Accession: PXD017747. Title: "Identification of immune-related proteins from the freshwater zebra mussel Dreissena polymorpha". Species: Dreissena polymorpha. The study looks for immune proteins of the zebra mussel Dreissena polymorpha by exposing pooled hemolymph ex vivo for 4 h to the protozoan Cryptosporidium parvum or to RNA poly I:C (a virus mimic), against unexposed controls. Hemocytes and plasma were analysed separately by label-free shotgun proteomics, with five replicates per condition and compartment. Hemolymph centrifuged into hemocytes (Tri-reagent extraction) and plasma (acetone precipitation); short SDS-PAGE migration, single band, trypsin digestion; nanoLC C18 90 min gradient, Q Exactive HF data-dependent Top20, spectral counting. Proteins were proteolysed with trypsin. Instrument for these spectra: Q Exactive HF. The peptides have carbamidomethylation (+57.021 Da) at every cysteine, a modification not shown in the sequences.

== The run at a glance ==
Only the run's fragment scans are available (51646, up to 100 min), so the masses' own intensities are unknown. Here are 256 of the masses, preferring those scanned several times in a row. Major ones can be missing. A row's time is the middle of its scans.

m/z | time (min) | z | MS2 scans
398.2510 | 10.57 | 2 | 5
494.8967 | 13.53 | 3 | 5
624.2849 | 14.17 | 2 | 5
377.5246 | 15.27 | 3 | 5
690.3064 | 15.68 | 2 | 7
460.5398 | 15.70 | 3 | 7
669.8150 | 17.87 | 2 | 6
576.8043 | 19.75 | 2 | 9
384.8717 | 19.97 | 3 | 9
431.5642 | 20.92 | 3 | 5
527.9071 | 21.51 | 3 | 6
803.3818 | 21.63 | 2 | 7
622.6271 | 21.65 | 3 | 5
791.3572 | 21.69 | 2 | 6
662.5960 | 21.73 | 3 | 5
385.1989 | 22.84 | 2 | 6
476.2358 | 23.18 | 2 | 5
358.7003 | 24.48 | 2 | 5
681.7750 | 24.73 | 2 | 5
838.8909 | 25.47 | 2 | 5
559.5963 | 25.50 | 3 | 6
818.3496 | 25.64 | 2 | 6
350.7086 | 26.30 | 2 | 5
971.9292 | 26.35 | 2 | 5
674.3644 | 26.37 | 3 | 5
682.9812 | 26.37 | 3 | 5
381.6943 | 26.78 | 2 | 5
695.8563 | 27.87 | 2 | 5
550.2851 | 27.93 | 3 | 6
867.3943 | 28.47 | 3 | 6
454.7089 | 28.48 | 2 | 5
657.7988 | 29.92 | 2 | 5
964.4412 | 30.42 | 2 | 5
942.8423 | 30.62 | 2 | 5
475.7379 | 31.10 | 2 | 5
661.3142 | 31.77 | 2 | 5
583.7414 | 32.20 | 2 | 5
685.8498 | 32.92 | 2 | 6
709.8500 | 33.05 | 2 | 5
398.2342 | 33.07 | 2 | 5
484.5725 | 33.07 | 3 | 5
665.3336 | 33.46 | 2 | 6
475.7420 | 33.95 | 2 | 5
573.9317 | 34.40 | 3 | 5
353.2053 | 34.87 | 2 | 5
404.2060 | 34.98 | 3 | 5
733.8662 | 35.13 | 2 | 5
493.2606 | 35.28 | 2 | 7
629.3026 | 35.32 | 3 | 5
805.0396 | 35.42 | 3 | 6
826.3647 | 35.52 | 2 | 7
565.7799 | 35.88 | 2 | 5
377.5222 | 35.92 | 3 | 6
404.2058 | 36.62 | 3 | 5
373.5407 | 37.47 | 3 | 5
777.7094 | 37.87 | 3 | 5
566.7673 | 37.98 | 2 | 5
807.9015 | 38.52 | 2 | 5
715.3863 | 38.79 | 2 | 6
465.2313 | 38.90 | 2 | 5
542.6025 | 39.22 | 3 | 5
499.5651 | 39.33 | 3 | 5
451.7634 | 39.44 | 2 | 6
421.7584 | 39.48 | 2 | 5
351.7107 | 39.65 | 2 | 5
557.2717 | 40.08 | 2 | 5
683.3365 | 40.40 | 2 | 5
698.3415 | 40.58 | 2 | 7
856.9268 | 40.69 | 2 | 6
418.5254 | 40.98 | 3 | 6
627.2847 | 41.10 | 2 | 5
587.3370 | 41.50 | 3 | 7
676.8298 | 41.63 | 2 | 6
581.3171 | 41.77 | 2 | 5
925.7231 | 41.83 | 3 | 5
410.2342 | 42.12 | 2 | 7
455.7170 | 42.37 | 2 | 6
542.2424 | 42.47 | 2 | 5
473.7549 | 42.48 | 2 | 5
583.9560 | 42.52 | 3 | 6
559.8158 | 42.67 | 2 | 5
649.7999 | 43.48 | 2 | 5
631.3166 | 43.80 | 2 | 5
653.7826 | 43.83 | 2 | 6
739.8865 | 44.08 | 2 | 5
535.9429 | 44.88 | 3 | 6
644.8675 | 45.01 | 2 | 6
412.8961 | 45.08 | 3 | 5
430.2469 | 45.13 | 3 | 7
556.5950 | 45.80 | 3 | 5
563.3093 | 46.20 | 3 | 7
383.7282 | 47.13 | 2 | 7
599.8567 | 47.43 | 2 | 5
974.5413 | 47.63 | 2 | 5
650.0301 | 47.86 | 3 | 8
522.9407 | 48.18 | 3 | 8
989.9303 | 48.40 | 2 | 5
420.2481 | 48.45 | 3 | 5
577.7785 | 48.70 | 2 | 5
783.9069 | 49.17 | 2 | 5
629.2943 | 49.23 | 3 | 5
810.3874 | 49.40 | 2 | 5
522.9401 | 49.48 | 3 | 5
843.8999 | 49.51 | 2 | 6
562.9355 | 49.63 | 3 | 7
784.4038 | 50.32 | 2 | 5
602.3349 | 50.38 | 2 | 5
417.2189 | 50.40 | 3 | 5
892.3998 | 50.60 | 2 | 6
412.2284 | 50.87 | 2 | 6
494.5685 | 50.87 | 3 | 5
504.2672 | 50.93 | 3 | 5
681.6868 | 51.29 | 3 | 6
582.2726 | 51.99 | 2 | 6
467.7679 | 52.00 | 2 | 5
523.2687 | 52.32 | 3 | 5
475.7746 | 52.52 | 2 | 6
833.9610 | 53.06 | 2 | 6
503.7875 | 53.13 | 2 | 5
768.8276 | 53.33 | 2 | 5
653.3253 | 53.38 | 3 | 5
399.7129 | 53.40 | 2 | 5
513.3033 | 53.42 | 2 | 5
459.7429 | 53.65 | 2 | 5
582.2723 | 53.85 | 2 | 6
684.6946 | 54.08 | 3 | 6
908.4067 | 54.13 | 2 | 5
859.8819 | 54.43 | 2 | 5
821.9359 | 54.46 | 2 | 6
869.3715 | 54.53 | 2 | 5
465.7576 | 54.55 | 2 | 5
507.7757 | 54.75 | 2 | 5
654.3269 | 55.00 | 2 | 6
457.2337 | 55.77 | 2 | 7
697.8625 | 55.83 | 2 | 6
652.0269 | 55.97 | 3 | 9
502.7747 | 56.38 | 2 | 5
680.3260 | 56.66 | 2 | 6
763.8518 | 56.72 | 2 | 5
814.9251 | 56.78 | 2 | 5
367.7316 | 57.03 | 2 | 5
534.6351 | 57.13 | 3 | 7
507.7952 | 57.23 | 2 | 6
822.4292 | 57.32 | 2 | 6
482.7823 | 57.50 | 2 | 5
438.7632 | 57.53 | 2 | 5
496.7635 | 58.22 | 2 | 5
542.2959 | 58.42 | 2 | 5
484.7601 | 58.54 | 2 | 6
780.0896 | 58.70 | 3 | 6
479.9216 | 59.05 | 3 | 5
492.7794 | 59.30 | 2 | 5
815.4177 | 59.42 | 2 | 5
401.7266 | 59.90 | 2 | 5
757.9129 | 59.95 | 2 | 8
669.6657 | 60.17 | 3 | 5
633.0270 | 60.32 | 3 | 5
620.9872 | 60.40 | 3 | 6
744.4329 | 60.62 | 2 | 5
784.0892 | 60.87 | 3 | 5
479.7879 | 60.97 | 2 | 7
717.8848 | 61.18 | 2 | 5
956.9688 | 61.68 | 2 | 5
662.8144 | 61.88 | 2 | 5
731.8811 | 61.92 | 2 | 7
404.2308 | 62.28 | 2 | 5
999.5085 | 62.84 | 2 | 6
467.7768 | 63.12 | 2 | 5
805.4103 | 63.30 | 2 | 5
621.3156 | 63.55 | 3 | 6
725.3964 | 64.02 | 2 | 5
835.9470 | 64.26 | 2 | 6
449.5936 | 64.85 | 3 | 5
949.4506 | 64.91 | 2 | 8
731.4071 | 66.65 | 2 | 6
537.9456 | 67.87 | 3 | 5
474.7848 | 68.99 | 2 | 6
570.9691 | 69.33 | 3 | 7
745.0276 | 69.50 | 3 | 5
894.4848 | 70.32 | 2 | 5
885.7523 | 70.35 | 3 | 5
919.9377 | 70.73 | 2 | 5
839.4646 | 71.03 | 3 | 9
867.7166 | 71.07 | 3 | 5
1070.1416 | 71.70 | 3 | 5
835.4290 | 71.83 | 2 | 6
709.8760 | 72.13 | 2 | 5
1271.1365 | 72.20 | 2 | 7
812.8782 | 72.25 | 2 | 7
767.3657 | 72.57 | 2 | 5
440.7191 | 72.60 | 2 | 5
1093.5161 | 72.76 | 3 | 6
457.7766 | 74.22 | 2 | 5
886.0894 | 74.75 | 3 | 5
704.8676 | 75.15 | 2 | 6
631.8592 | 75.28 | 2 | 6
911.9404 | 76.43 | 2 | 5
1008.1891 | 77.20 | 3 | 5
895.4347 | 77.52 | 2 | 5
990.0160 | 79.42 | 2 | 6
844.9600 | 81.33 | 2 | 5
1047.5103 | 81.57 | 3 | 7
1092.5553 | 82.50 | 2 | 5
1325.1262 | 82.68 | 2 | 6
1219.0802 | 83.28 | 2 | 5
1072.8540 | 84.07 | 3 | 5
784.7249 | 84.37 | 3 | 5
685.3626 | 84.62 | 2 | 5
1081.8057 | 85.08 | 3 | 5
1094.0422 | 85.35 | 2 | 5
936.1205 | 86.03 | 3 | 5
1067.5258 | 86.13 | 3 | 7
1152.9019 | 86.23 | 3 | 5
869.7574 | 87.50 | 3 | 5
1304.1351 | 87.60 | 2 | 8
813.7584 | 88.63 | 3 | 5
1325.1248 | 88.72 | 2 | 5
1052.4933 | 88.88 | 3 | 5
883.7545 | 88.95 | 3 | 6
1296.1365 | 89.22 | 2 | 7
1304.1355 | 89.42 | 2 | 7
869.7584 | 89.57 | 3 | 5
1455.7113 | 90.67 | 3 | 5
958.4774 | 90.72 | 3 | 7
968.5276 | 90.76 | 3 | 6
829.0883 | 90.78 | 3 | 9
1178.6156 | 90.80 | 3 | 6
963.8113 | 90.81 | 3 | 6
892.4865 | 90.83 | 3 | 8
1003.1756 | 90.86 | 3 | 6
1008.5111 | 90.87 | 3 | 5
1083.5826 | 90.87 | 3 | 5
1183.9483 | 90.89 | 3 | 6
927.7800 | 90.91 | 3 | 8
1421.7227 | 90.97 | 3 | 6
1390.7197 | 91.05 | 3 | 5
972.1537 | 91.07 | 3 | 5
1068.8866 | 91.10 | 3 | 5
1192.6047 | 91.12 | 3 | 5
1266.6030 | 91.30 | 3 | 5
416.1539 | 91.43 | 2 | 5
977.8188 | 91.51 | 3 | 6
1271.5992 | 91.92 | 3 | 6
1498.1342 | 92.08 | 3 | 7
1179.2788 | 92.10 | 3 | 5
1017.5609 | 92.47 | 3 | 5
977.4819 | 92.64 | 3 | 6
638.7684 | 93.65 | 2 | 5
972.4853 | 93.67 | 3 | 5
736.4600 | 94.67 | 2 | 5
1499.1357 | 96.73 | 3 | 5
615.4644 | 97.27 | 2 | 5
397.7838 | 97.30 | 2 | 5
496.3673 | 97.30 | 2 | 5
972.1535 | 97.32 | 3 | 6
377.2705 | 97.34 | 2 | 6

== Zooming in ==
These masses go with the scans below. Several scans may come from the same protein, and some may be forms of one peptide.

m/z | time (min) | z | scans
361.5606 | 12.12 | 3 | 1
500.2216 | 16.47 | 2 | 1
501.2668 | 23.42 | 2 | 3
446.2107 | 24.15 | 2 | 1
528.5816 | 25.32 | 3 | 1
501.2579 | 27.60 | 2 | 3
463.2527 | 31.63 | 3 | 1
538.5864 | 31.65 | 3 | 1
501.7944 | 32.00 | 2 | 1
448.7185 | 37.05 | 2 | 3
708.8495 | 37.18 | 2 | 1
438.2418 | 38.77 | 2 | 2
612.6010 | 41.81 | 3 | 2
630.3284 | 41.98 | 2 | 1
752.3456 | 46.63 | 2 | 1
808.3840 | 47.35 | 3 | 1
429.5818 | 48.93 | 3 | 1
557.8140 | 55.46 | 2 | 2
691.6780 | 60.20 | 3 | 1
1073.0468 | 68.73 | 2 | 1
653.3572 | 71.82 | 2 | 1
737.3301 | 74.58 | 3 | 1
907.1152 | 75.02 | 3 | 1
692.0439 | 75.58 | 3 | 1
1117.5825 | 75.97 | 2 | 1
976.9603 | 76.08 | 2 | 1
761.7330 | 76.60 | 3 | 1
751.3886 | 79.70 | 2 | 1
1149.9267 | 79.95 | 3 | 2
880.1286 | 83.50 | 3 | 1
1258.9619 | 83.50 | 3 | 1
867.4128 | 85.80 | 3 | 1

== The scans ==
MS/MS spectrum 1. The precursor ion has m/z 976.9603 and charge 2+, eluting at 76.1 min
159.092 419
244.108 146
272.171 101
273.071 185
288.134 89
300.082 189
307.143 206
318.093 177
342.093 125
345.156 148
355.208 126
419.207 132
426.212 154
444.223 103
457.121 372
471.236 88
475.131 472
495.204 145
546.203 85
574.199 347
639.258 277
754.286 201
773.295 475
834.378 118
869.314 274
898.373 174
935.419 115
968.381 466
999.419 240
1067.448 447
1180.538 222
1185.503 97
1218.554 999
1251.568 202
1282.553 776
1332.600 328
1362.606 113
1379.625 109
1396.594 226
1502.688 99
Fragment assignments:
1218.55 y10-CH4SO+
1282.55 y10+
159.09 Imm-W
1332.60 y11-CH4SO+
999.42 y8+
1396.59 y11+
898.37 y7+
426.21 b4-H2O+
345.16 internal TWG
419.21 y3+
355.21 y3-CH4SO+
834.38 y7-CH4SO+
935.42 y8-CH4SO+
444.22 b4+
272.17 y2+
1185.50 y9+
471.24 internal WGLN
Proposed sequence: VTWGLNPWTSYNDM(+15.99)PR - highly likely
Source protein: Uncharacterized protein (DPMN_165469, A0A9D4EVD6)

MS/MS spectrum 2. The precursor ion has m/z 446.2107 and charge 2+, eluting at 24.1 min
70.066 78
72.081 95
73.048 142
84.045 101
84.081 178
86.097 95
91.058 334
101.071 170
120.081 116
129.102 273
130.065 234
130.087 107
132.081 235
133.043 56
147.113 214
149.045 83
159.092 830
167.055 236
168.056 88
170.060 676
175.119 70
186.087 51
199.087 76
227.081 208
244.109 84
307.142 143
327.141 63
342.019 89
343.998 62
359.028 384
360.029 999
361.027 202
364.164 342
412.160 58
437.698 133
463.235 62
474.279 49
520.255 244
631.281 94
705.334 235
Fragment assignments:
159.09 Imm-W
364.16 y3+
129.10 y1-H2O+
520.26 y5+
705.33 y7+
147.11 y1+
84.08 Imm-K-NH3
101.07 Imm-Q
307.14 y2+
437.70 precursor-NH3++
130.09 y1-NH3+
84.05 Imm-Q-NH3
72.08 Imm-V
631.28 y6-NH3+
244.11 b2+
463.24 y4+
412.16 b4-NH3+
133.04 Imm-C(cam)
Proposed sequence: WGQGVGCK - almost certain
Source protein: alpha-L-fucosidase (DPMN_005268, A0A9D4MPY1)

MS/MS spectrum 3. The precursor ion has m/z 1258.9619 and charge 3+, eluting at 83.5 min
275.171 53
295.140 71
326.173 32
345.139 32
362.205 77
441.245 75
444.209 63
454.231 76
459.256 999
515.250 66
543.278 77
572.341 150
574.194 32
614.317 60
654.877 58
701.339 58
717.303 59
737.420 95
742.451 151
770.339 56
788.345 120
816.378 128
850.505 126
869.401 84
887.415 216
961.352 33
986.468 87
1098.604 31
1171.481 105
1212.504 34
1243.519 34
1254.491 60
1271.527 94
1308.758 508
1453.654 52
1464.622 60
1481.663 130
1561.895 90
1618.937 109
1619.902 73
Fragment assignments:
459.26 y4+
1308.76 y12+
887.42 b10+
742.45 y7+
572.34 y5+
816.38 b9+
1618.94 y16+
1561.90 y15+
986.47 b11+
869.40 b10-H2O+
543.28 b6+
362.21 y3+
454.23 b5-H2O+
441.25 y4-H2O+
614.32 b7+
654.88 y12++
701.34 b8+
275.17 y2+
326.17 internal PLD
345.14 internal ADSA
574.19 internal PNCSD
1098.60 y10+
Proposed sequence: VVADSAASDAVPLPNCSDSNWGPGVPLDQLGLIPSQK - highly likely
Source protein: Transglutaminase-like domain-containing protein (DPMN_165243, A0A9D4EVQ6)

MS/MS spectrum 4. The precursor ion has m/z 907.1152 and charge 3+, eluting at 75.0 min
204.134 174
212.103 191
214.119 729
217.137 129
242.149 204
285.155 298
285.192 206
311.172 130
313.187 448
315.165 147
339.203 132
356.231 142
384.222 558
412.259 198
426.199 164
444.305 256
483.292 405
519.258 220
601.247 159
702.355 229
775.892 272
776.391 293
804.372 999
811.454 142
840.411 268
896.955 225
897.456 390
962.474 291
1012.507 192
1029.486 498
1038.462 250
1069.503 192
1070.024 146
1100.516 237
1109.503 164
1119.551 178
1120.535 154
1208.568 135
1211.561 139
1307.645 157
Fragment assignments:
804.37 y7+
214.12 b3+
384.22 b5+
1029.49 y9+
313.19 b4+
483.29 b6+
1100.52 y10+
519.26 y4+
285.19 a4+
242.15 internal LQ
1069.50 y19++
204.13 y2+
601.25 internal PGMWE
315.17 y3-H2O+
356.23 a5+
1211.56 y11-NH3+
Proposed sequence: AAAVAVVAGDEWTHLQAPQPGMWEGK - highly likely
Source protein: Transglutaminase-like domain-containing protein (DPMN_165243, A0A9D4EVQ6)

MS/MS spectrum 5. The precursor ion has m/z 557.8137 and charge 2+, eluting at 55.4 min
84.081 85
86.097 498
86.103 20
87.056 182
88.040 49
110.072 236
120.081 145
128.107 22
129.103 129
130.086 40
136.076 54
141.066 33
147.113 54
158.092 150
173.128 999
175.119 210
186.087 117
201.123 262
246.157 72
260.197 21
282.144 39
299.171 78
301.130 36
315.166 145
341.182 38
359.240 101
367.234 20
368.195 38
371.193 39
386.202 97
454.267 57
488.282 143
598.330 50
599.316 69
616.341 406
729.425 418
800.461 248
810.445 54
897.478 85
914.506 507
Fragment assignments:
173.13 a2+
914.51 y8+
86.10 Imm-L/I
729.43 y6+
616.34 y5+
201.12 b2+
800.46 y7+
175.12 y1+
87.06 Imm-N
158.09 y1-NH3+
315.17 b3+
488.28 y4+
186.09 internal NA
359.24 y3+
386.20 b4+
897.48 y8-NH3+
299.17 internal LNA
246.16 y2+
599.32 y5-NH3+
598.33 y5-H2O+
371.19 internal LQE
368.20 b4-H2O+
Proposed sequence: SLNALQEIAR - almost certain
Source protein: Fibrinogen C-terminal domain-containing protein (DPMN_184635, A0A9D4DJI0)

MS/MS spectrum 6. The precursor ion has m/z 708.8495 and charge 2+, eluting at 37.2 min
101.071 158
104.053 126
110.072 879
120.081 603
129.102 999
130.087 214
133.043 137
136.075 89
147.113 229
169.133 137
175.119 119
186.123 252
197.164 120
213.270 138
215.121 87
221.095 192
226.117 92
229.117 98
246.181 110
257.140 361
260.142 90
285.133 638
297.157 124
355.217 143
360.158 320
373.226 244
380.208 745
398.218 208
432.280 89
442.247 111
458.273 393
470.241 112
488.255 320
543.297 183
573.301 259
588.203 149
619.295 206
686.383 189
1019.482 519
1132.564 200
Fragment assignments:
129.10 y1-H2O+
110.07 Imm-H
380.21 b3-H2O+
285.13 b2+
120.08 Imm-F
1019.48 y9+
257.14 a2+
147.11 y1+
130.09 y1-NH3+
398.22 b3+
1132.56 y10+
101.07 Imm-Q
588.20 internal PQSCD
133.04 Imm-C(cam)
246.18 y2+
226.12 internal PQ
432.28 y4+
Proposed sequence: HFLPQSCDSVVK - highly likely
Source protein: Fibrinogen C-terminal domain-containing protein (DPMN_184635, A0A9D4DJI0)

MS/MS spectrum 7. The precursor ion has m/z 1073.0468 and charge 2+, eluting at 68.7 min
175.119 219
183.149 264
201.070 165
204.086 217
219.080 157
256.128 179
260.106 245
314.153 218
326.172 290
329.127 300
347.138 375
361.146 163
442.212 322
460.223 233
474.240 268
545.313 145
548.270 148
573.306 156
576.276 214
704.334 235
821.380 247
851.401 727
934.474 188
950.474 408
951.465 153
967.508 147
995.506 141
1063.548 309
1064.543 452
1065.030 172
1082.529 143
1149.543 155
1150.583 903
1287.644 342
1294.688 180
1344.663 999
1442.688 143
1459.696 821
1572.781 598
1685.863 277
Fragment assignments:
1344.66 y12+
1150.58 y10+
1459.70 y13+
851.40 y7+
1572.78 y14+
1064.54 precursor-NH3++
950.47 y8+
347.14 b3+
1287.64 y11+
442.21 b4-H2O+
1063.55 y9+
329.13 b3-H2O+
1685.86 y15+
474.24 internal CSLL
260.11 b2+
704.33 y6+
460.22 b4+
175.12 y1+
576.28 y5+
1294.69 b12+
573.31 b5+
967.51 a9+
545.31 a5+
1082.53 b10+
995.51 b9+
Proposed sequence: VCSLLLDGHSLVFQNTGER - more likely than not

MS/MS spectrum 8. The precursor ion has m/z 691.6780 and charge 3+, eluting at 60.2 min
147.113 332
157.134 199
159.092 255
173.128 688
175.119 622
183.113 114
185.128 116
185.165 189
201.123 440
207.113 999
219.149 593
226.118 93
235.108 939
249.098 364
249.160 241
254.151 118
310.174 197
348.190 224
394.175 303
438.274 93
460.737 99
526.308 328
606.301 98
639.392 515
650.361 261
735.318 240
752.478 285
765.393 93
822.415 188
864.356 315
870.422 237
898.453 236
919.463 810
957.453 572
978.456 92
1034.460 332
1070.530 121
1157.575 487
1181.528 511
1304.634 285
Fragment assignments:
207.11 a2+
235.11 b2+
919.46 y15++
957.45 y8+
147.11 y1+
870.42 y7+
348.19 b3+
310.17 y2+
1070.53 y9+
438.27 y3+
Proposed sequence: YALYSEFKISSESEKYK picked at isotope +1 - almost certain
Source protein: Fibrinogen C-terminal domain-containing protein (DPMN_184635, A0A9D4DJI0)

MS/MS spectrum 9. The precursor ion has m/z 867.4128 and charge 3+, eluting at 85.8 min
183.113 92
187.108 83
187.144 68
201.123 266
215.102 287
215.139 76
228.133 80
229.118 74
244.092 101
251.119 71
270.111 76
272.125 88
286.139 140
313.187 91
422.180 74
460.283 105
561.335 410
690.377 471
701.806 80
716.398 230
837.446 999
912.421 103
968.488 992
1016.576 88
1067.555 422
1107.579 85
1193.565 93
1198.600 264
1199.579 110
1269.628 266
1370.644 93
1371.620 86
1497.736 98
Fragment assignments:
837.45 y7+
968.49 y8+
690.38 y6+
1067.56 y9+
561.34 y5+
215.10 b2+
201.12 internal DL-CO
1269.63 y11+
1198.60 y10+
286.14 b3+
460.28 y4+
1497.74 y13+
1193.57 y22++
187.11 a2+
215.14 internal TL
229.12 internal DL
187.14 internal TL-CO
Proposed sequence: VDASGEDETAKDLAMVMFETATLR - highly likely
Source protein: Histidine kinase/HSP90-like ATPase domain-containing protein (DPMN_005153, A0A9D4MS56)

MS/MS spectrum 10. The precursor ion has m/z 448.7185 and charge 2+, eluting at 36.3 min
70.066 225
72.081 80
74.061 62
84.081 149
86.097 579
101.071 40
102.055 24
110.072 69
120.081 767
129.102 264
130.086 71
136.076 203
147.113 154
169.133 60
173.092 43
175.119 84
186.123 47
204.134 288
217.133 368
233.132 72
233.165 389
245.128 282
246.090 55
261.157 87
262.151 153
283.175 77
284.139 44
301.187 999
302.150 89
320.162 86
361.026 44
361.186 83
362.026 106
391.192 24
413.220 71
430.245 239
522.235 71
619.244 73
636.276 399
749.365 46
Fragment assignments:
120.08 Imm-F
86.10 Imm-L/I
636.28 y5+
233.17 a2+
245.13 y2-NH3+
262.15 y2+
261.16 b2+
175.12 y1+
619.24 y5-NH3+
522.24 y4+
246.09 internal NM
749.37 y6+
391.19 y3+
102.06 Imm-E
Proposed sequence: FINMESR - almost certain
Source protein: Fibrinogen C-terminal domain-containing protein (DPMN_184635, A0A9D4DJI0)

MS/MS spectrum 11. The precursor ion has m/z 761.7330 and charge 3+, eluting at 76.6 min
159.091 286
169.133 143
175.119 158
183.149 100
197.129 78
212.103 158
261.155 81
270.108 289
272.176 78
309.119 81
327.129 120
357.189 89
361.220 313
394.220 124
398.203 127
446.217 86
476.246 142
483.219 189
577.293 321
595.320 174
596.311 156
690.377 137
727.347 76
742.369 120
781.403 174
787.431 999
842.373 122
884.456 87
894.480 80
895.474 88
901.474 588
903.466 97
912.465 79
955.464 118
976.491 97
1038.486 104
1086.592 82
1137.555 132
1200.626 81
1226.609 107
Fragment assignments: nothing assigned
Proposed sequence: no reliable match

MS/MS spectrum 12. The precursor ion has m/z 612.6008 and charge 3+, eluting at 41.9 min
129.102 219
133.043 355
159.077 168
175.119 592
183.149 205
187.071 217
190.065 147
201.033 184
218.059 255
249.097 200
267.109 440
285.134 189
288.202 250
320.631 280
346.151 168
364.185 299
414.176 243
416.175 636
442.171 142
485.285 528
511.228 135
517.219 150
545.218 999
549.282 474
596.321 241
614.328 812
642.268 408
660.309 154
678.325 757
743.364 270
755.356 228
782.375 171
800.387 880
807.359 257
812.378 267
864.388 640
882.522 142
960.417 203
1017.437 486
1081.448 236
Fragment assignments: nothing assigned
Proposed sequence: none found

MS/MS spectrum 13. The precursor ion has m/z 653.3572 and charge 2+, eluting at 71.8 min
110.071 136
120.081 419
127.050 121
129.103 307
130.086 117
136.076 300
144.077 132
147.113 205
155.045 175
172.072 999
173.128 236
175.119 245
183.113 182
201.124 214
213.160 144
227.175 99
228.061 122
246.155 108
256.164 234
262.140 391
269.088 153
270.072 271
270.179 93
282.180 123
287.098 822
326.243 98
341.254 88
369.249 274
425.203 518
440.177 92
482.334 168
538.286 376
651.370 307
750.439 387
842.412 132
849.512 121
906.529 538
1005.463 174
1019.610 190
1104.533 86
Fragment assignments:
172.07 b2+
287.10 b3+
906.53 y8+
425.20 y3+
262.14 y2+
750.44 y6+
538.29 y4+
129.10 y1-H2O+
651.37 y5+
136.08 Imm-Y
369.25 internal LGVV
270.07 b3-NH3+
256.16 internal GVV
147.11 y1+
1019.61 y9+
155.05 b2-NH3+
269.09 b3-H2O+
213.16 internal VL
144.08 a2+
849.51 y7+
130.09 y1-NH3+
227.18 internal LL
326.24 internal VLL
270.18 internal LGV
440.18 b5-NH3+
Proposed sequence: NGDLGVVLLYDK - almost certain
Source protein: Uncharacterized protein (DPMN_165469, A0A9D4EVD6)

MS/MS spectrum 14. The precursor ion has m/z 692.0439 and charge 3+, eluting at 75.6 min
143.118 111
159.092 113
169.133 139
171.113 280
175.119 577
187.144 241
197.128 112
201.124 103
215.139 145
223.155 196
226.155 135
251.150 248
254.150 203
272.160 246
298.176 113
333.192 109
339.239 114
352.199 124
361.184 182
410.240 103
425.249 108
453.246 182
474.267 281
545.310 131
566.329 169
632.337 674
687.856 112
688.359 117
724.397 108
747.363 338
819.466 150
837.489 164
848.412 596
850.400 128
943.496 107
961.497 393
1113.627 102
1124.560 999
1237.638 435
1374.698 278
Fragment assignments:
1124.56 y10+
632.34 y6+
848.41 y8+
175.12 y1+
1237.64 y11+
961.50 y9+
747.36 y7+
474.27 y4+
171.11 b2+
1374.70 y12+
251.15 internal LH
272.16 b3+
187.14 internal TL-CO
254.15 b3-H2O+
223.16 internal LH-CO
361.18 y3+
453.25 internal TTLH
837.49 b8+
819.47 b8-H2O+
215.14 internal TL
545.31 y5+
352.20 internal TLH
688.36 y12++ 13C
197.13 internal TL-H2O
687.86 y12++
143.12 a2+
410.24 b8-H2O++
1113.63 b10+
Proposed sequence: LGTLTTLHIYLTDSALADR - almost certain
Source protein: Uncharacterized protein (DPMN_165469, A0A9D4EVD6)

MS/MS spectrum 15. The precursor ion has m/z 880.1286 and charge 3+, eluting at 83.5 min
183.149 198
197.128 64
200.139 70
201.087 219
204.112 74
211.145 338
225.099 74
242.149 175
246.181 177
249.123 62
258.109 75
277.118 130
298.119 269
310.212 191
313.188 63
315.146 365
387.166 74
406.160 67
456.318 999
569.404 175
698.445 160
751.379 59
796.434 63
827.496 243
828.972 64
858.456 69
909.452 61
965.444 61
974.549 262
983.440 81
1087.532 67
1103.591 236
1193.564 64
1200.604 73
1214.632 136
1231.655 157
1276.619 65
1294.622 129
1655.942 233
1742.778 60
Fragment assignments:
456.32 y4+
315.15 internal WQ
211.15 internal PL
974.55 y8+
827.50 y7+
1103.59 y9+
1655.94 y14+
201.09 b2+
183.15 internal PL-CO
310.21 internal PLV
246.18 y2+
569.40 y5+
242.15 internal LQ
698.45 y6+
1231.66 y10+
1214.63 y10-NH3+
277.12 internal EF
1294.62 b11+
983.44 b8+
258.11 internal QE
225.10 internal SH
387.17 b3+
406.16 internal EFE
1276.62 b11-H2O+
1193.56 b10+
249.12 internal EF-CO
Proposed sequence: AEWQMLSHPLTLQEFEELPLVK - almost certain
Source protein: Transglutaminase-like domain-containing protein (DPMN_165243, A0A9D4EVQ6)

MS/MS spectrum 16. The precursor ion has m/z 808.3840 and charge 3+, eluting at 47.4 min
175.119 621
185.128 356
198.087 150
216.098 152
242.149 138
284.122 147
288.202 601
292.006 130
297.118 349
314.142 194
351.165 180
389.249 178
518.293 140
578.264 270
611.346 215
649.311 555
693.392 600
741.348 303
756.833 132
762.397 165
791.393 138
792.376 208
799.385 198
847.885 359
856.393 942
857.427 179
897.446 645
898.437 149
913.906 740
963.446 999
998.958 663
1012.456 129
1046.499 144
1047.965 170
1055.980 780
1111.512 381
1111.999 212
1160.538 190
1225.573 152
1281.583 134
Fragment assignments:
963.45 y16++
856.39 y14++
1055.98 y18++
913.91 y15++
998.96 y17++
897.45 y7+
175.12 y1+
288.20 y2+
649.31 y10++
1111.51 y19-NH3++
847.89 y14-NH3++
185.13 b2+
792.38 y13++
314.14 internal QNA
389.25 y3+
216.10 internal SQ
198.09 internal SQ-H2O
518.29 y4+
242.15 internal LQ
1012.46 y8+
Proposed sequence: ALQNAVDQASQREDSYEETIR - almost certain
Source protein: Tropomyosin (DPMN_114642, A0A9D4QRY0)

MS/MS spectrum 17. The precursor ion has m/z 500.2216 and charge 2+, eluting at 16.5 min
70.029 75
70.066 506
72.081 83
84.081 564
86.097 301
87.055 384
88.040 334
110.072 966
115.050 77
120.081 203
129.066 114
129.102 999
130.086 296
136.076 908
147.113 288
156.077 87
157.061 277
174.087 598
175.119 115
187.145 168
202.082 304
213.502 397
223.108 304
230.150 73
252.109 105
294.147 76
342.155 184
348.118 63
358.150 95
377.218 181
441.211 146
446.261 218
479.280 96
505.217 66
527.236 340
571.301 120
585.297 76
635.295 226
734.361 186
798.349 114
Fragment assignments:
129.10 y1-H2O+
110.07 Imm-H
136.08 Imm-Y
174.09 a2+
84.08 Imm-K-NH3
87.06 a1+
202.08 b2+
130.09 y1-NH3+
147.11 y1+
635.30 y5+
120.08 Imm-F
734.36 y6-CH4SO+
342.16 internal GHF
377.22 y3-CH4SO+
441.21 y3+
571.30 y5-CH4SO+
358.15 internal YGH
294.15 y2+
230.15 y2-CH4SO+
505.22 internal YGHF
348.12 b3-NH3+
Proposed sequence: NSYGHFM(+15.99)K - almost certain
Source protein: Uncharacterized protein (DPMN_165469, A0A9D4EVD6)

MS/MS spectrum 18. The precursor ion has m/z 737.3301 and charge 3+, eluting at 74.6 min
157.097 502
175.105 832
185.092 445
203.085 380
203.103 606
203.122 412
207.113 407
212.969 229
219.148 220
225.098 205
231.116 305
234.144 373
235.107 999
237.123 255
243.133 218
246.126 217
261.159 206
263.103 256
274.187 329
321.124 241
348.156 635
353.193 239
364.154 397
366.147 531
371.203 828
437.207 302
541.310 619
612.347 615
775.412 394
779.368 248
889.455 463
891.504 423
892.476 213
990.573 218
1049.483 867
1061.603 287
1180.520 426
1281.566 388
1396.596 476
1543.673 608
Fragment assignments:
235.11 internal YA
1049.48 y9+
175.11 a2+
371.20 y3+
348.16 b3-H2O+
541.31 y5+
612.35 y6+
1543.67 y13+
203.10 b2+
366.15 internal YAM
1396.60 y12+
889.46 y8+
185.09 b2-H2O+
1180.52 y10+
203.12 internal MV-CO
207.11 internal YA-CO
775.41 y7+
1281.57 y11+
203.09 internal AM
234.14 y2+
231.12 internal MV
437.21 b4+
263.10 internal FD
353.19 y3-H2O+
225.10 internal HS
Proposed sequence: TTYAMVFDTMCNYAGLHSK - almost certain
Source protein: Transglutaminase-like domain-containing protein (DPMN_165243, A0A9D4EVQ6)

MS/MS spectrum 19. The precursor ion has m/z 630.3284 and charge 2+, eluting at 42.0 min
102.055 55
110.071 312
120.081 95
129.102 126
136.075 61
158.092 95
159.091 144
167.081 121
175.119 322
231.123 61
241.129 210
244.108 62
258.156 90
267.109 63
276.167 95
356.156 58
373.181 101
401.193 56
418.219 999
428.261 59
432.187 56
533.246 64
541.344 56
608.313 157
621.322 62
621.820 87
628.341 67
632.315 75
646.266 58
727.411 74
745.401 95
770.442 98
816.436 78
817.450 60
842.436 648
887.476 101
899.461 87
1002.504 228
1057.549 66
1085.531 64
Fragment assignments:
418.22 y3+
842.44 b8+
175.12 y1+
1002.50 y9+
241.13 b2-NH3+
159.09 Imm-W
373.18 b3+
887.48 y8+
745.40 y6+
158.09 y1-NH3+
258.16 b2+
899.46 b9+
621.82 precursor-NH3++
816.44 y7+
632.32 y5+
727.41 b7+
628.34 b6+
1057.55 a10+
533.25 y4+
1085.53 b10+
621.32 precursor-H2O++
244.11 internal GW
356.16 b3-NH3+
401.19 y3-NH3+
Proposed sequence: TRDAALVDGWR - almost certain
Source protein: Uncharacterized protein (DPMN_165469, A0A9D4EVD6)

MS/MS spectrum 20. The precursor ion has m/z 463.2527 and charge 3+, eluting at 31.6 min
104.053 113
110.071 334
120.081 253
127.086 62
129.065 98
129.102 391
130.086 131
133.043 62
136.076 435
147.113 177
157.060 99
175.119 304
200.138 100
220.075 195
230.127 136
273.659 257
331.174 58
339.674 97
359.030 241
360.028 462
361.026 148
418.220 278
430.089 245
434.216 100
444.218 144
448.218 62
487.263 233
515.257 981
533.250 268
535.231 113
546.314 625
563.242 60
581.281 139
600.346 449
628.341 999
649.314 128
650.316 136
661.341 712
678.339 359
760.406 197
Against scan 19, the neutral mass is about 128.09 Da heavier. Shared peaks include that scan's b6+. Shifted by that mass: that scan's y3+ to 546.31 (y4+ here), y4+ to 661.34 (y5+ here), y5+ to 760.41 (y6+ here).
Fragment assignments:
628.34 b6+
515.26 b5+
661.34 y5+
546.31 y4+
600.35 a6+
129.10 y1-H2O+
273.66 y4++
487.26 a5+
760.41 y6+
147.11 y1+
444.22 b4+
130.09 y1-NH3+
331.17 y5++
Proposed sequence: TRDAALVDGWRK - almost certain
Source protein: Uncharacterized protein (DPMN_165469, A0A9D4EVD6)

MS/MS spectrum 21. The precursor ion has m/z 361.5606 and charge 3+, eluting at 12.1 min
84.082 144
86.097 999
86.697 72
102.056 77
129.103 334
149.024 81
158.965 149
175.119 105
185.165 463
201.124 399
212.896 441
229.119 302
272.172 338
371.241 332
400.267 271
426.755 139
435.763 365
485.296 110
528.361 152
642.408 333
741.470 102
Fragment assignments:
86.10 Imm-L/I
185.17 a2+
201.12 internal VE-CO
435.76 y7++
272.17 y2+
642.41 y5+
371.24 y6++
229.12 internal VE
400.27 y3+
528.36 y4+
84.08 Imm-K-NH3
426.76 y7-H2O++
485.30 y8++
175.12 y1+
741.47 y6+
102.06 Imm-E
Proposed sequence: LVEVNKKPR - almost certain
Source protein: nicotinate phosphoribosyltransferase (DPMN_046831, A0A9D4D992)

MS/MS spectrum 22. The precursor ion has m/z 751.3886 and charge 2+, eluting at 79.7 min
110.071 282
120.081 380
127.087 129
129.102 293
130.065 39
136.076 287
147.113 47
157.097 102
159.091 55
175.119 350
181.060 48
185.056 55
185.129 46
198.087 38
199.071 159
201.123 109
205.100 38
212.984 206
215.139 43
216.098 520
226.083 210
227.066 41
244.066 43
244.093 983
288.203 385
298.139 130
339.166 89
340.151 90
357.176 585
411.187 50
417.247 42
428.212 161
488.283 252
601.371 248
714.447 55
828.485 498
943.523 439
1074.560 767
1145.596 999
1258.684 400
Fragment assignments:
244.09 b2+
216.10 a2+
828.49 y7+
943.52 y8+
1258.68 y11+
288.20 y2+
175.12 y1+
488.28 y4+
601.37 y5+
226.08 b2-H2O+
714.45 y6+
185.13 internal AI
417.25 y3+
227.07 b2-NH3+
Proposed sequence: NEMAIDNLLAEIR - almost certain
Source protein: C1q domain-containing protein (DPMN_190403, A0A9D4DWS0)

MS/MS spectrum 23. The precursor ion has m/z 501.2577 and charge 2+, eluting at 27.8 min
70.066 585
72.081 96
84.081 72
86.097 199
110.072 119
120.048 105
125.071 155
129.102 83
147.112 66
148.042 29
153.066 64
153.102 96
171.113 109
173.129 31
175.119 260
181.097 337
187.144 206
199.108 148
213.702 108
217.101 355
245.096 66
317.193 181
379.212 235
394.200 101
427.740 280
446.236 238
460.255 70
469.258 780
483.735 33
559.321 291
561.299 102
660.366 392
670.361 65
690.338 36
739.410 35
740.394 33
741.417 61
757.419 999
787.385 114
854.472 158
Fragment assignments:
757.42 y7+
469.26 precursor-CH4SO++
70.07 Imm-P
660.37 y6+
217.10 a2+
181.10 b2-CH4SO+
559.32 y5+
427.74 y8++
175.12 y1+
446.24 y4+
379.21 y7++
86.10 Imm-L/I
317.19 y3+
854.47 y8+
199.11 internal PT
171.11 internal PT-CO
120.05 a1+
245.10 b2+
739.41 y7-H2O+
740.39 y7-NH3+
Proposed sequence: M(+15.99)PPTIEAAR - almost certain
Source protein: Uncharacterized protein (DPMN_165469, A0A9D4EVD6)

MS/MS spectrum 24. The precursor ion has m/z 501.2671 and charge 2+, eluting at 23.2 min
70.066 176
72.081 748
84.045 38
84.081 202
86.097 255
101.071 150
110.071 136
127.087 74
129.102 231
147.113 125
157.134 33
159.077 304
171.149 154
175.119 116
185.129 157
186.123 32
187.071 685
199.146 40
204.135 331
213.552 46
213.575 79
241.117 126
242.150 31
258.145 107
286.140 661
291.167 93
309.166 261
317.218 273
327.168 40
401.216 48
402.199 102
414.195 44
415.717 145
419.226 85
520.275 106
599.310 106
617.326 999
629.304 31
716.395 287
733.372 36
Fragment assignments:
617.33 y6+
72.08 Imm-V
187.07 b2+
286.14 b3+
204.14 y2+
159.08 a2+
716.40 y7+
309.17 y6++
129.10 y1-H2O+
84.08 Imm-K-NH3
70.07 Imm-P
171.15 internal VV-CO
101.07 Imm-Q
147.11 y1+
258.15 a3+
520.28 y5+
599.31 y6-H2O+
402.20 y4-NH3+
291.17 y3+
419.23 y4+
401.22 y4-H2O+
199.15 internal VV
327.17 internal PTQ
84.05 Imm-Q-NH3
186.12 y2-H2O+
Proposed sequence: DAVVPTQSGK - almost certain
Source protein: Transglutaminase-like domain-containing protein (DPMN_165243, A0A9D4EVQ6)

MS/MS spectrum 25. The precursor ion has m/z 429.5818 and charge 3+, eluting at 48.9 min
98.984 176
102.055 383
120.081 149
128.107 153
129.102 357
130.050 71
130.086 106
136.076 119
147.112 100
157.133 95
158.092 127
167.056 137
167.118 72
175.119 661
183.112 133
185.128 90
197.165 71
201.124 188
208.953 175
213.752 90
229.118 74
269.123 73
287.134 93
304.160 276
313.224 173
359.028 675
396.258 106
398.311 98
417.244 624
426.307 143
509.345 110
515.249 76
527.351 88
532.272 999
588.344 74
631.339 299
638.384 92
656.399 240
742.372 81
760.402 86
Fragment assignments:
532.27 y4+
175.12 y1+
417.24 y3+
102.06 Imm-E
631.34 y5+
304.16 y2+
656.40 b6+
201.12 internal EV-CO
313.22 b3+
426.31 b4+
158.09 y1-NH3+
509.35 b5-H2O+
398.31 a4+
157.13 internal LA-CO
287.13 y2-NH3+
638.38 b6-H2O+
185.13 internal LA
527.35 b5+
742.37 y6-H2O+
515.25 y4-NH3+
229.12 internal EV
Proposed sequence: KLAITEVDLER - almost certain
Source protein: Tropomyosin (DPMN_114642, A0A9D4QRY0)

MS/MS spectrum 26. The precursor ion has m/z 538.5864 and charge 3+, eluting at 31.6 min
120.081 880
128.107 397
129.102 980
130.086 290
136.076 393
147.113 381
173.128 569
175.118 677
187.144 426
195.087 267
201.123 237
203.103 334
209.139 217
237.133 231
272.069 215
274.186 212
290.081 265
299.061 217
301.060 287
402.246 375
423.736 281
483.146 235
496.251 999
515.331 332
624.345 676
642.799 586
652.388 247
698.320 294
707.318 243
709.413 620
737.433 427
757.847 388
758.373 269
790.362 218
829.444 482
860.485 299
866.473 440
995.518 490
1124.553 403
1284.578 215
Fragment assignments:
496.25 y4+
175.12 y1+
624.35 y5+
642.80 y10++
173.13 a2+
995.52 y8+
866.47 y7+
737.43 y6+
1124.55 y9+
136.08 Imm-Y
757.85 y12++
698.32 y11-H2O++
290.08 internal EC
707.32 y11++
201.12 b2+
272.07 internal EC-H2O
1284.58 y10+
Proposed sequence: VTECEEEIKGYTR - almost certain
Source protein: Tropomyosin (DPMN_114642, A0A9D4QRY0)

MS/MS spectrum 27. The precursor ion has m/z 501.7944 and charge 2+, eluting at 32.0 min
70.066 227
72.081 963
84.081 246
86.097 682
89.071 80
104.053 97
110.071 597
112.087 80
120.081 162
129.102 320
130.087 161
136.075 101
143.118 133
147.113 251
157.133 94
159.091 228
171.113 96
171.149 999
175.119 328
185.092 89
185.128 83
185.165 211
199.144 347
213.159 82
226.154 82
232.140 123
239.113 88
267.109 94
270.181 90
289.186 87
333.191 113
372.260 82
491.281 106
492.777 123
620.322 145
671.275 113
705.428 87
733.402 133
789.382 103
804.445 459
Fragment assignments:
171.15 a2+
72.08 Imm-V
86.10 Imm-L/I
804.45 y8+
199.14 b2+
129.10 y1-H2O+
147.11 y1+
84.08 Imm-K-NH3
130.09 y1-NH3+
620.32 y6+
733.40 y7+
143.12 internal VA-CO
491.28 y5+
171.11 internal VA
157.13 internal AL-CO
270.18 b3+
289.19 y3+
185.13 internal AL
Proposed sequence: VVALETTAAK - almost certain
Source protein: C1q domain-containing protein (DPMN_099125, A0A9D4LDH3)

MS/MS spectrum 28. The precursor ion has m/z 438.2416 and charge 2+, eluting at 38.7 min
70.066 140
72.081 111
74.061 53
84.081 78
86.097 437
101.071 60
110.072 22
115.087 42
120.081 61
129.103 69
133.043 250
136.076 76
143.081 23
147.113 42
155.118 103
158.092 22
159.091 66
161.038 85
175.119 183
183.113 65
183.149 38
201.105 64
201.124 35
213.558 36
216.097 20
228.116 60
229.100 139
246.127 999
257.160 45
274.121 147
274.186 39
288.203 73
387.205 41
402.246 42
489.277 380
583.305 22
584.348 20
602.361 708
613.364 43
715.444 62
Fragment assignments:
246.13 a2+
602.36 y5+
86.10 Imm-L/I
489.28 y4+
133.04 a1+
175.12 y1+
274.12 b2+
72.08 Imm-V
183.11 internal LS-H2O
715.44 y6+
101.07 Imm-Q
257.16 y2-NH3+
402.25 y3+
387.21 b3+
274.19 y2+
201.12 internal LS
158.09 y1-NH3+
584.35 y5-H2O+
216.10 internal SQ
Proposed sequence: CLLSQVR - almost certain
Source protein: Uncharacterized protein (DPMN_049763, A0A9D4CGI0)

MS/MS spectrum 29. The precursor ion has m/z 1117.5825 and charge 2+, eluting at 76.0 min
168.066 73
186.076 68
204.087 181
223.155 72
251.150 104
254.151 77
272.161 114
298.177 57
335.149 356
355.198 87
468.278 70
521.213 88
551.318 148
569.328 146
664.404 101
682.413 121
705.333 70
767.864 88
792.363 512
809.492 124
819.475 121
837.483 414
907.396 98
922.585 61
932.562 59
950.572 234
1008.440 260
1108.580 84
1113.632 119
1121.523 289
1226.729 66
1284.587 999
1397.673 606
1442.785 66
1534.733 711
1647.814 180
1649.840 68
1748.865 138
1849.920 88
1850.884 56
Relative to scan 14, the neutral mass is about 160.04 Da heavier. Shared peaks include scan 14's b3+, b8+ and b10+. Moved by the same mass: that scan's y3+ to 521.21 (y4+ here), y6+ to 792.36 (y7+ here), y7+ to 907.40 (y8+ here), y8+ to 1008.44 (y9+ here), y9+ to 1121.52 (y10+ here).
Fragment assignments:
1284.59 y11+
1534.73 y13+
1397.67 y12+
792.36 y7+
837.48 b8+
335.15 y2+
1121.52 y10+
1008.44 y9+
950.57 b9+
1647.81 y14+
569.33 b6-H2O+
1748.87 y15+
809.49 a8+
819.48 b8-H2O+
682.41 b7-H2O+
1113.63 b10+
272.16 b3+
251.15 internal LH
907.40 y8+
767.86 y13++
1849.92 y16+
521.21 y4+
1108.58 precursor-H2O++
254.15 b3-H2O+
223.16 internal LH-CO
705.33 y6+
468.28 b5-H2O+
1442.79 b13+
932.56 b9-H2O+
Proposed sequence: LGTLTTLHIYLTDSALADRC - almost certain
Source protein: Uncharacterized protein (DPMN_165469, A0A9D4EVD6)

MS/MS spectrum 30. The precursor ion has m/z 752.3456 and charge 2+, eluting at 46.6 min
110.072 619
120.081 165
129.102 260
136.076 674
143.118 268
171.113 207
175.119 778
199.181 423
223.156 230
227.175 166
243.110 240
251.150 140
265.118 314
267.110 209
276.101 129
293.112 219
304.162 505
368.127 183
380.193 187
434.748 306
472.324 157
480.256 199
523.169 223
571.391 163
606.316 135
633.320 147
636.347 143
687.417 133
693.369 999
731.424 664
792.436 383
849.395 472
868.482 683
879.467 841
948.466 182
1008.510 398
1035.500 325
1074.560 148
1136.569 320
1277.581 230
Fragment assignments:
693.37 y7+
879.47 y9+
175.12 y1+
136.08 Imm-Y
1008.51 y10+
792.44 y8+
1136.57 y11+
480.26 y4+
368.13 b3+
120.08 Imm-F
636.35 y6+
Proposed sequence: YGM(+15.99)QESVGGVASFR - almost certain
Source protein: Transglutaminase-like domain-containing protein (DPMN_165243, A0A9D4EVQ6)

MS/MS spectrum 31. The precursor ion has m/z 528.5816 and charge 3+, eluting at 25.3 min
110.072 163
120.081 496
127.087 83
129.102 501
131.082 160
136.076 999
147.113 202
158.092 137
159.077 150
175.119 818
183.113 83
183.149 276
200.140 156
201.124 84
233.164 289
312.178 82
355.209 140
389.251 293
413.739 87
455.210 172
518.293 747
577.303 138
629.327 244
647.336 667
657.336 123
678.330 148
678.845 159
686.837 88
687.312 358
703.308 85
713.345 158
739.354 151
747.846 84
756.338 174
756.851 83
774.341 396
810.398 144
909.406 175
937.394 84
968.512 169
Against scan 16, this peptide measures about 839.41 Da lighter. Shared peaks include that scan's y1+, y3+ and y4+.
Fragment assignments:
136.08 Imm-Y
175.12 y1+
518.29 y4+
647.34 y5+
774.34 b7+
687.31 b6+
389.25 y3+
629.33 y5-H2O+
909.41 a8+
756.34 b7-H2O+
131.08 a2+
713.35 y11++
159.08 b2+
810.40 y6+
158.09 y1-NH3+
937.39 b8+
747.85 y12-H2O++
756.85 y12++
Proposed sequence: ASQREDSYEETIR - almost certain
Source protein: Tropomyosin (DPMN_114642, A0A9D4QRY0)

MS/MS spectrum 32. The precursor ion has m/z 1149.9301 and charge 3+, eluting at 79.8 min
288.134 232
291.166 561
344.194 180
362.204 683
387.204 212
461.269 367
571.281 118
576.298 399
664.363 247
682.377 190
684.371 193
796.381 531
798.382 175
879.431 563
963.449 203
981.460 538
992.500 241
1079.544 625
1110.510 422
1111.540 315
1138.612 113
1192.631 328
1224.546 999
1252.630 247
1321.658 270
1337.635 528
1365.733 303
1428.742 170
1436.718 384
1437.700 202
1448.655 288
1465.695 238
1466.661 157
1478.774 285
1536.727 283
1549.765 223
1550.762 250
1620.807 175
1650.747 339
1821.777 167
Fragment assignments:
1224.55 y12+
362.20 y4+
291.17 y3+
981.46 y10+
796.38 y8+
1337.64 y13+
1110.51 y11+
576.30 y6+
461.27 y5+
1650.75 y16+
1111.54 y21-NH3++
1448.66 y14-NH3+
1536.73 y15+
1465.70 y14+
963.45 y10-H2O+
344.19 y4-H2O+
Proposed sequence: IAEGQLIISPGQNIIFTNAQINEGQGYDVASGK picked at isotope +2 - highly likely
Source protein: C1q domain-containing protein (DPMN_190403, A0A9D4DWS0)

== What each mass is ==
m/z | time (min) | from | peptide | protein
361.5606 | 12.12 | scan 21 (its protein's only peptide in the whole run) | LVEVNKKPR | nicotinate phosphoribosyltransferase (A0A9D4D992) (rests on one peptide)
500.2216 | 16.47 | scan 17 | NSYGHFM(+15.99)K | Uncharacterized protein (A0A9D4EVD6)
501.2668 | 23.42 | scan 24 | DAVVPTQSGK | Transglutaminase-like domain-containing protein (A0A9D4EVQ6)
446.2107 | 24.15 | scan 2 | WGQGVGCK | alpha-L-fucosidase (A0A9D4MPY1)
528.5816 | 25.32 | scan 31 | ASQREDSYEETIR | Tropomyosin (A0A9D4QRY0)
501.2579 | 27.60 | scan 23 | M(+15.99)PPTIEAAR | Uncharacterized protein (A0A9D4EVD6)
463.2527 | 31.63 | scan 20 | TRDAALVDGWRK | Uncharacterized protein (A0A9D4EVD6)
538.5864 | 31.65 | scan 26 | VTECEEEIKGYTR | Tropomyosin (A0A9D4QRY0)
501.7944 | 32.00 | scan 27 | VVALETTAAK | C1q domain-containing protein (A0A9D4LDH3)
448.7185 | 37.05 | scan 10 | FINMESR | Fibrinogen C-terminal domain-containing protein (A0A9D4DJI0)
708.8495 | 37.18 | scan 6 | HFLPQSCDSVVK | Fibrinogen C-terminal domain-containing protein (A0A9D4DJI0)
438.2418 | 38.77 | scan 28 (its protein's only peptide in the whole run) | CLLSQVR | Uncharacterized protein (A0A9D4CGI0) (rests on one peptide)
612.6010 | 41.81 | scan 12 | unknown | -
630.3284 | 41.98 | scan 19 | TRDAALVDGWR | Uncharacterized protein (A0A9D4EVD6)
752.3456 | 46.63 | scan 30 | YGM(+15.99)QESVGGVASFR | Transglutaminase-like domain-containing protein (A0A9D4EVQ6)
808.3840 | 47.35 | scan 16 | ALQNAVDQASQREDSYEETIR | Tropomyosin (A0A9D4QRY0)
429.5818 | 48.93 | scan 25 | KLAITEVDLER | Tropomyosin (A0A9D4QRY0)
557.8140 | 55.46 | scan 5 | SLNALQEIAR | Fibrinogen C-terminal domain-containing protein (A0A9D4DJI0)
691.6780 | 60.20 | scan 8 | YALYSEFKISSESEKYK picked at isotope +1 | Fibrinogen C-terminal domain-containing protein (A0A9D4DJI0)
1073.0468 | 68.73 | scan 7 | VCSLLLDGHSLVFQNTGER (uncertain) | -
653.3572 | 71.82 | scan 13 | NGDLGVVLLYDK | Uncharacterized protein (A0A9D4EVD6)
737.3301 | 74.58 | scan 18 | TTYAMVFDTMCNYAGLHSK | Transglutaminase-like domain-containing protein (A0A9D4EVQ6)
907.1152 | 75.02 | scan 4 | AAAVAVVAGDEWTHLQAPQPGMWEGK | Transglutaminase-like domain-containing protein (A0A9D4EVQ6)
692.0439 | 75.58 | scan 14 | LGTLTTLHIYLTDSALADR | Uncharacterized protein (A0A9D4EVD6)
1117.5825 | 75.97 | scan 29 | LGTLTTLHIYLTDSALADRC | Uncharacterized protein (A0A9D4EVD6)
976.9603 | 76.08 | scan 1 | VTWGLNPWTSYNDM(+15.99)PR | Uncharacterized protein (A0A9D4EVD6)
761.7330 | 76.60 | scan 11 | unknown | -
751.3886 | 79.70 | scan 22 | NEMAIDNLLAEIR | C1q domain-containing protein (A0A9D4DWS0)
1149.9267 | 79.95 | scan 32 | IAEGQLIISPGQNIIFTNAQINEGQGYDVASGK picked at isotope +2 | C1q domain-containing protein (A0A9D4DWS0)
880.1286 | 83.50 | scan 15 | AEWQMLSHPLTLQEFEELPLVK | Transglutaminase-like domain-containing protein (A0A9D4EVQ6)
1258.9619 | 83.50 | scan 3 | VVADSAASDAVPLPNCSDSNWGPGVPLDQLGLIPSQK | Transglutaminase-like domain-containing protein (A0A9D4EVQ6)
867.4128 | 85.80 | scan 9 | VDASGEDETAKDLAMVMFETATLR | Histidine kinase/HSP90-like ATPase domain-containing protein (A0A9D4MS56)

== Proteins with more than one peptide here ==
- Scans 1, 13, 14, 17, 19, 20, 23 and 29: 8 peptides of Uncharacterized protein (DPMN_165469, A0A9D4EVD6). These scans cover residues 35-62, 82-93, 183-191, 256-263 and 272-291 of its 291 residues.
- Scans 3, 4, 15, 18, 24 and 30: 6 peptides of Transglutaminase-like domain-containing protein (DPMN_165243, A0A9D4EVQ6). These scans cover residues 213-234, 342-388, 719-737, 900-913 and 1240-1265 of its 1299 residues.
- Scans 5, 6, 8 and 10: 4 peptides of Fibrinogen C-terminal domain-containing protein (DPMN_184635, A0A9D4DJI0). These scans cover residues 144-150, 260-269, 297-308 and 398-414 of its 513 residues.
- Scans 16, 25, 26 and 31: 4 peptides of Tropomyosin (DPMN_114642, A0A9D4QRY0). These scans cover residues 78-90, 168-178 and 206-226 of its 284 residues.
- Scans 22 and 32: 2 peptides of C1q domain-containing protein (DPMN_190403, A0A9D4DWS0). These scans cover residues 30-42 and 113-145 of its 237 residues.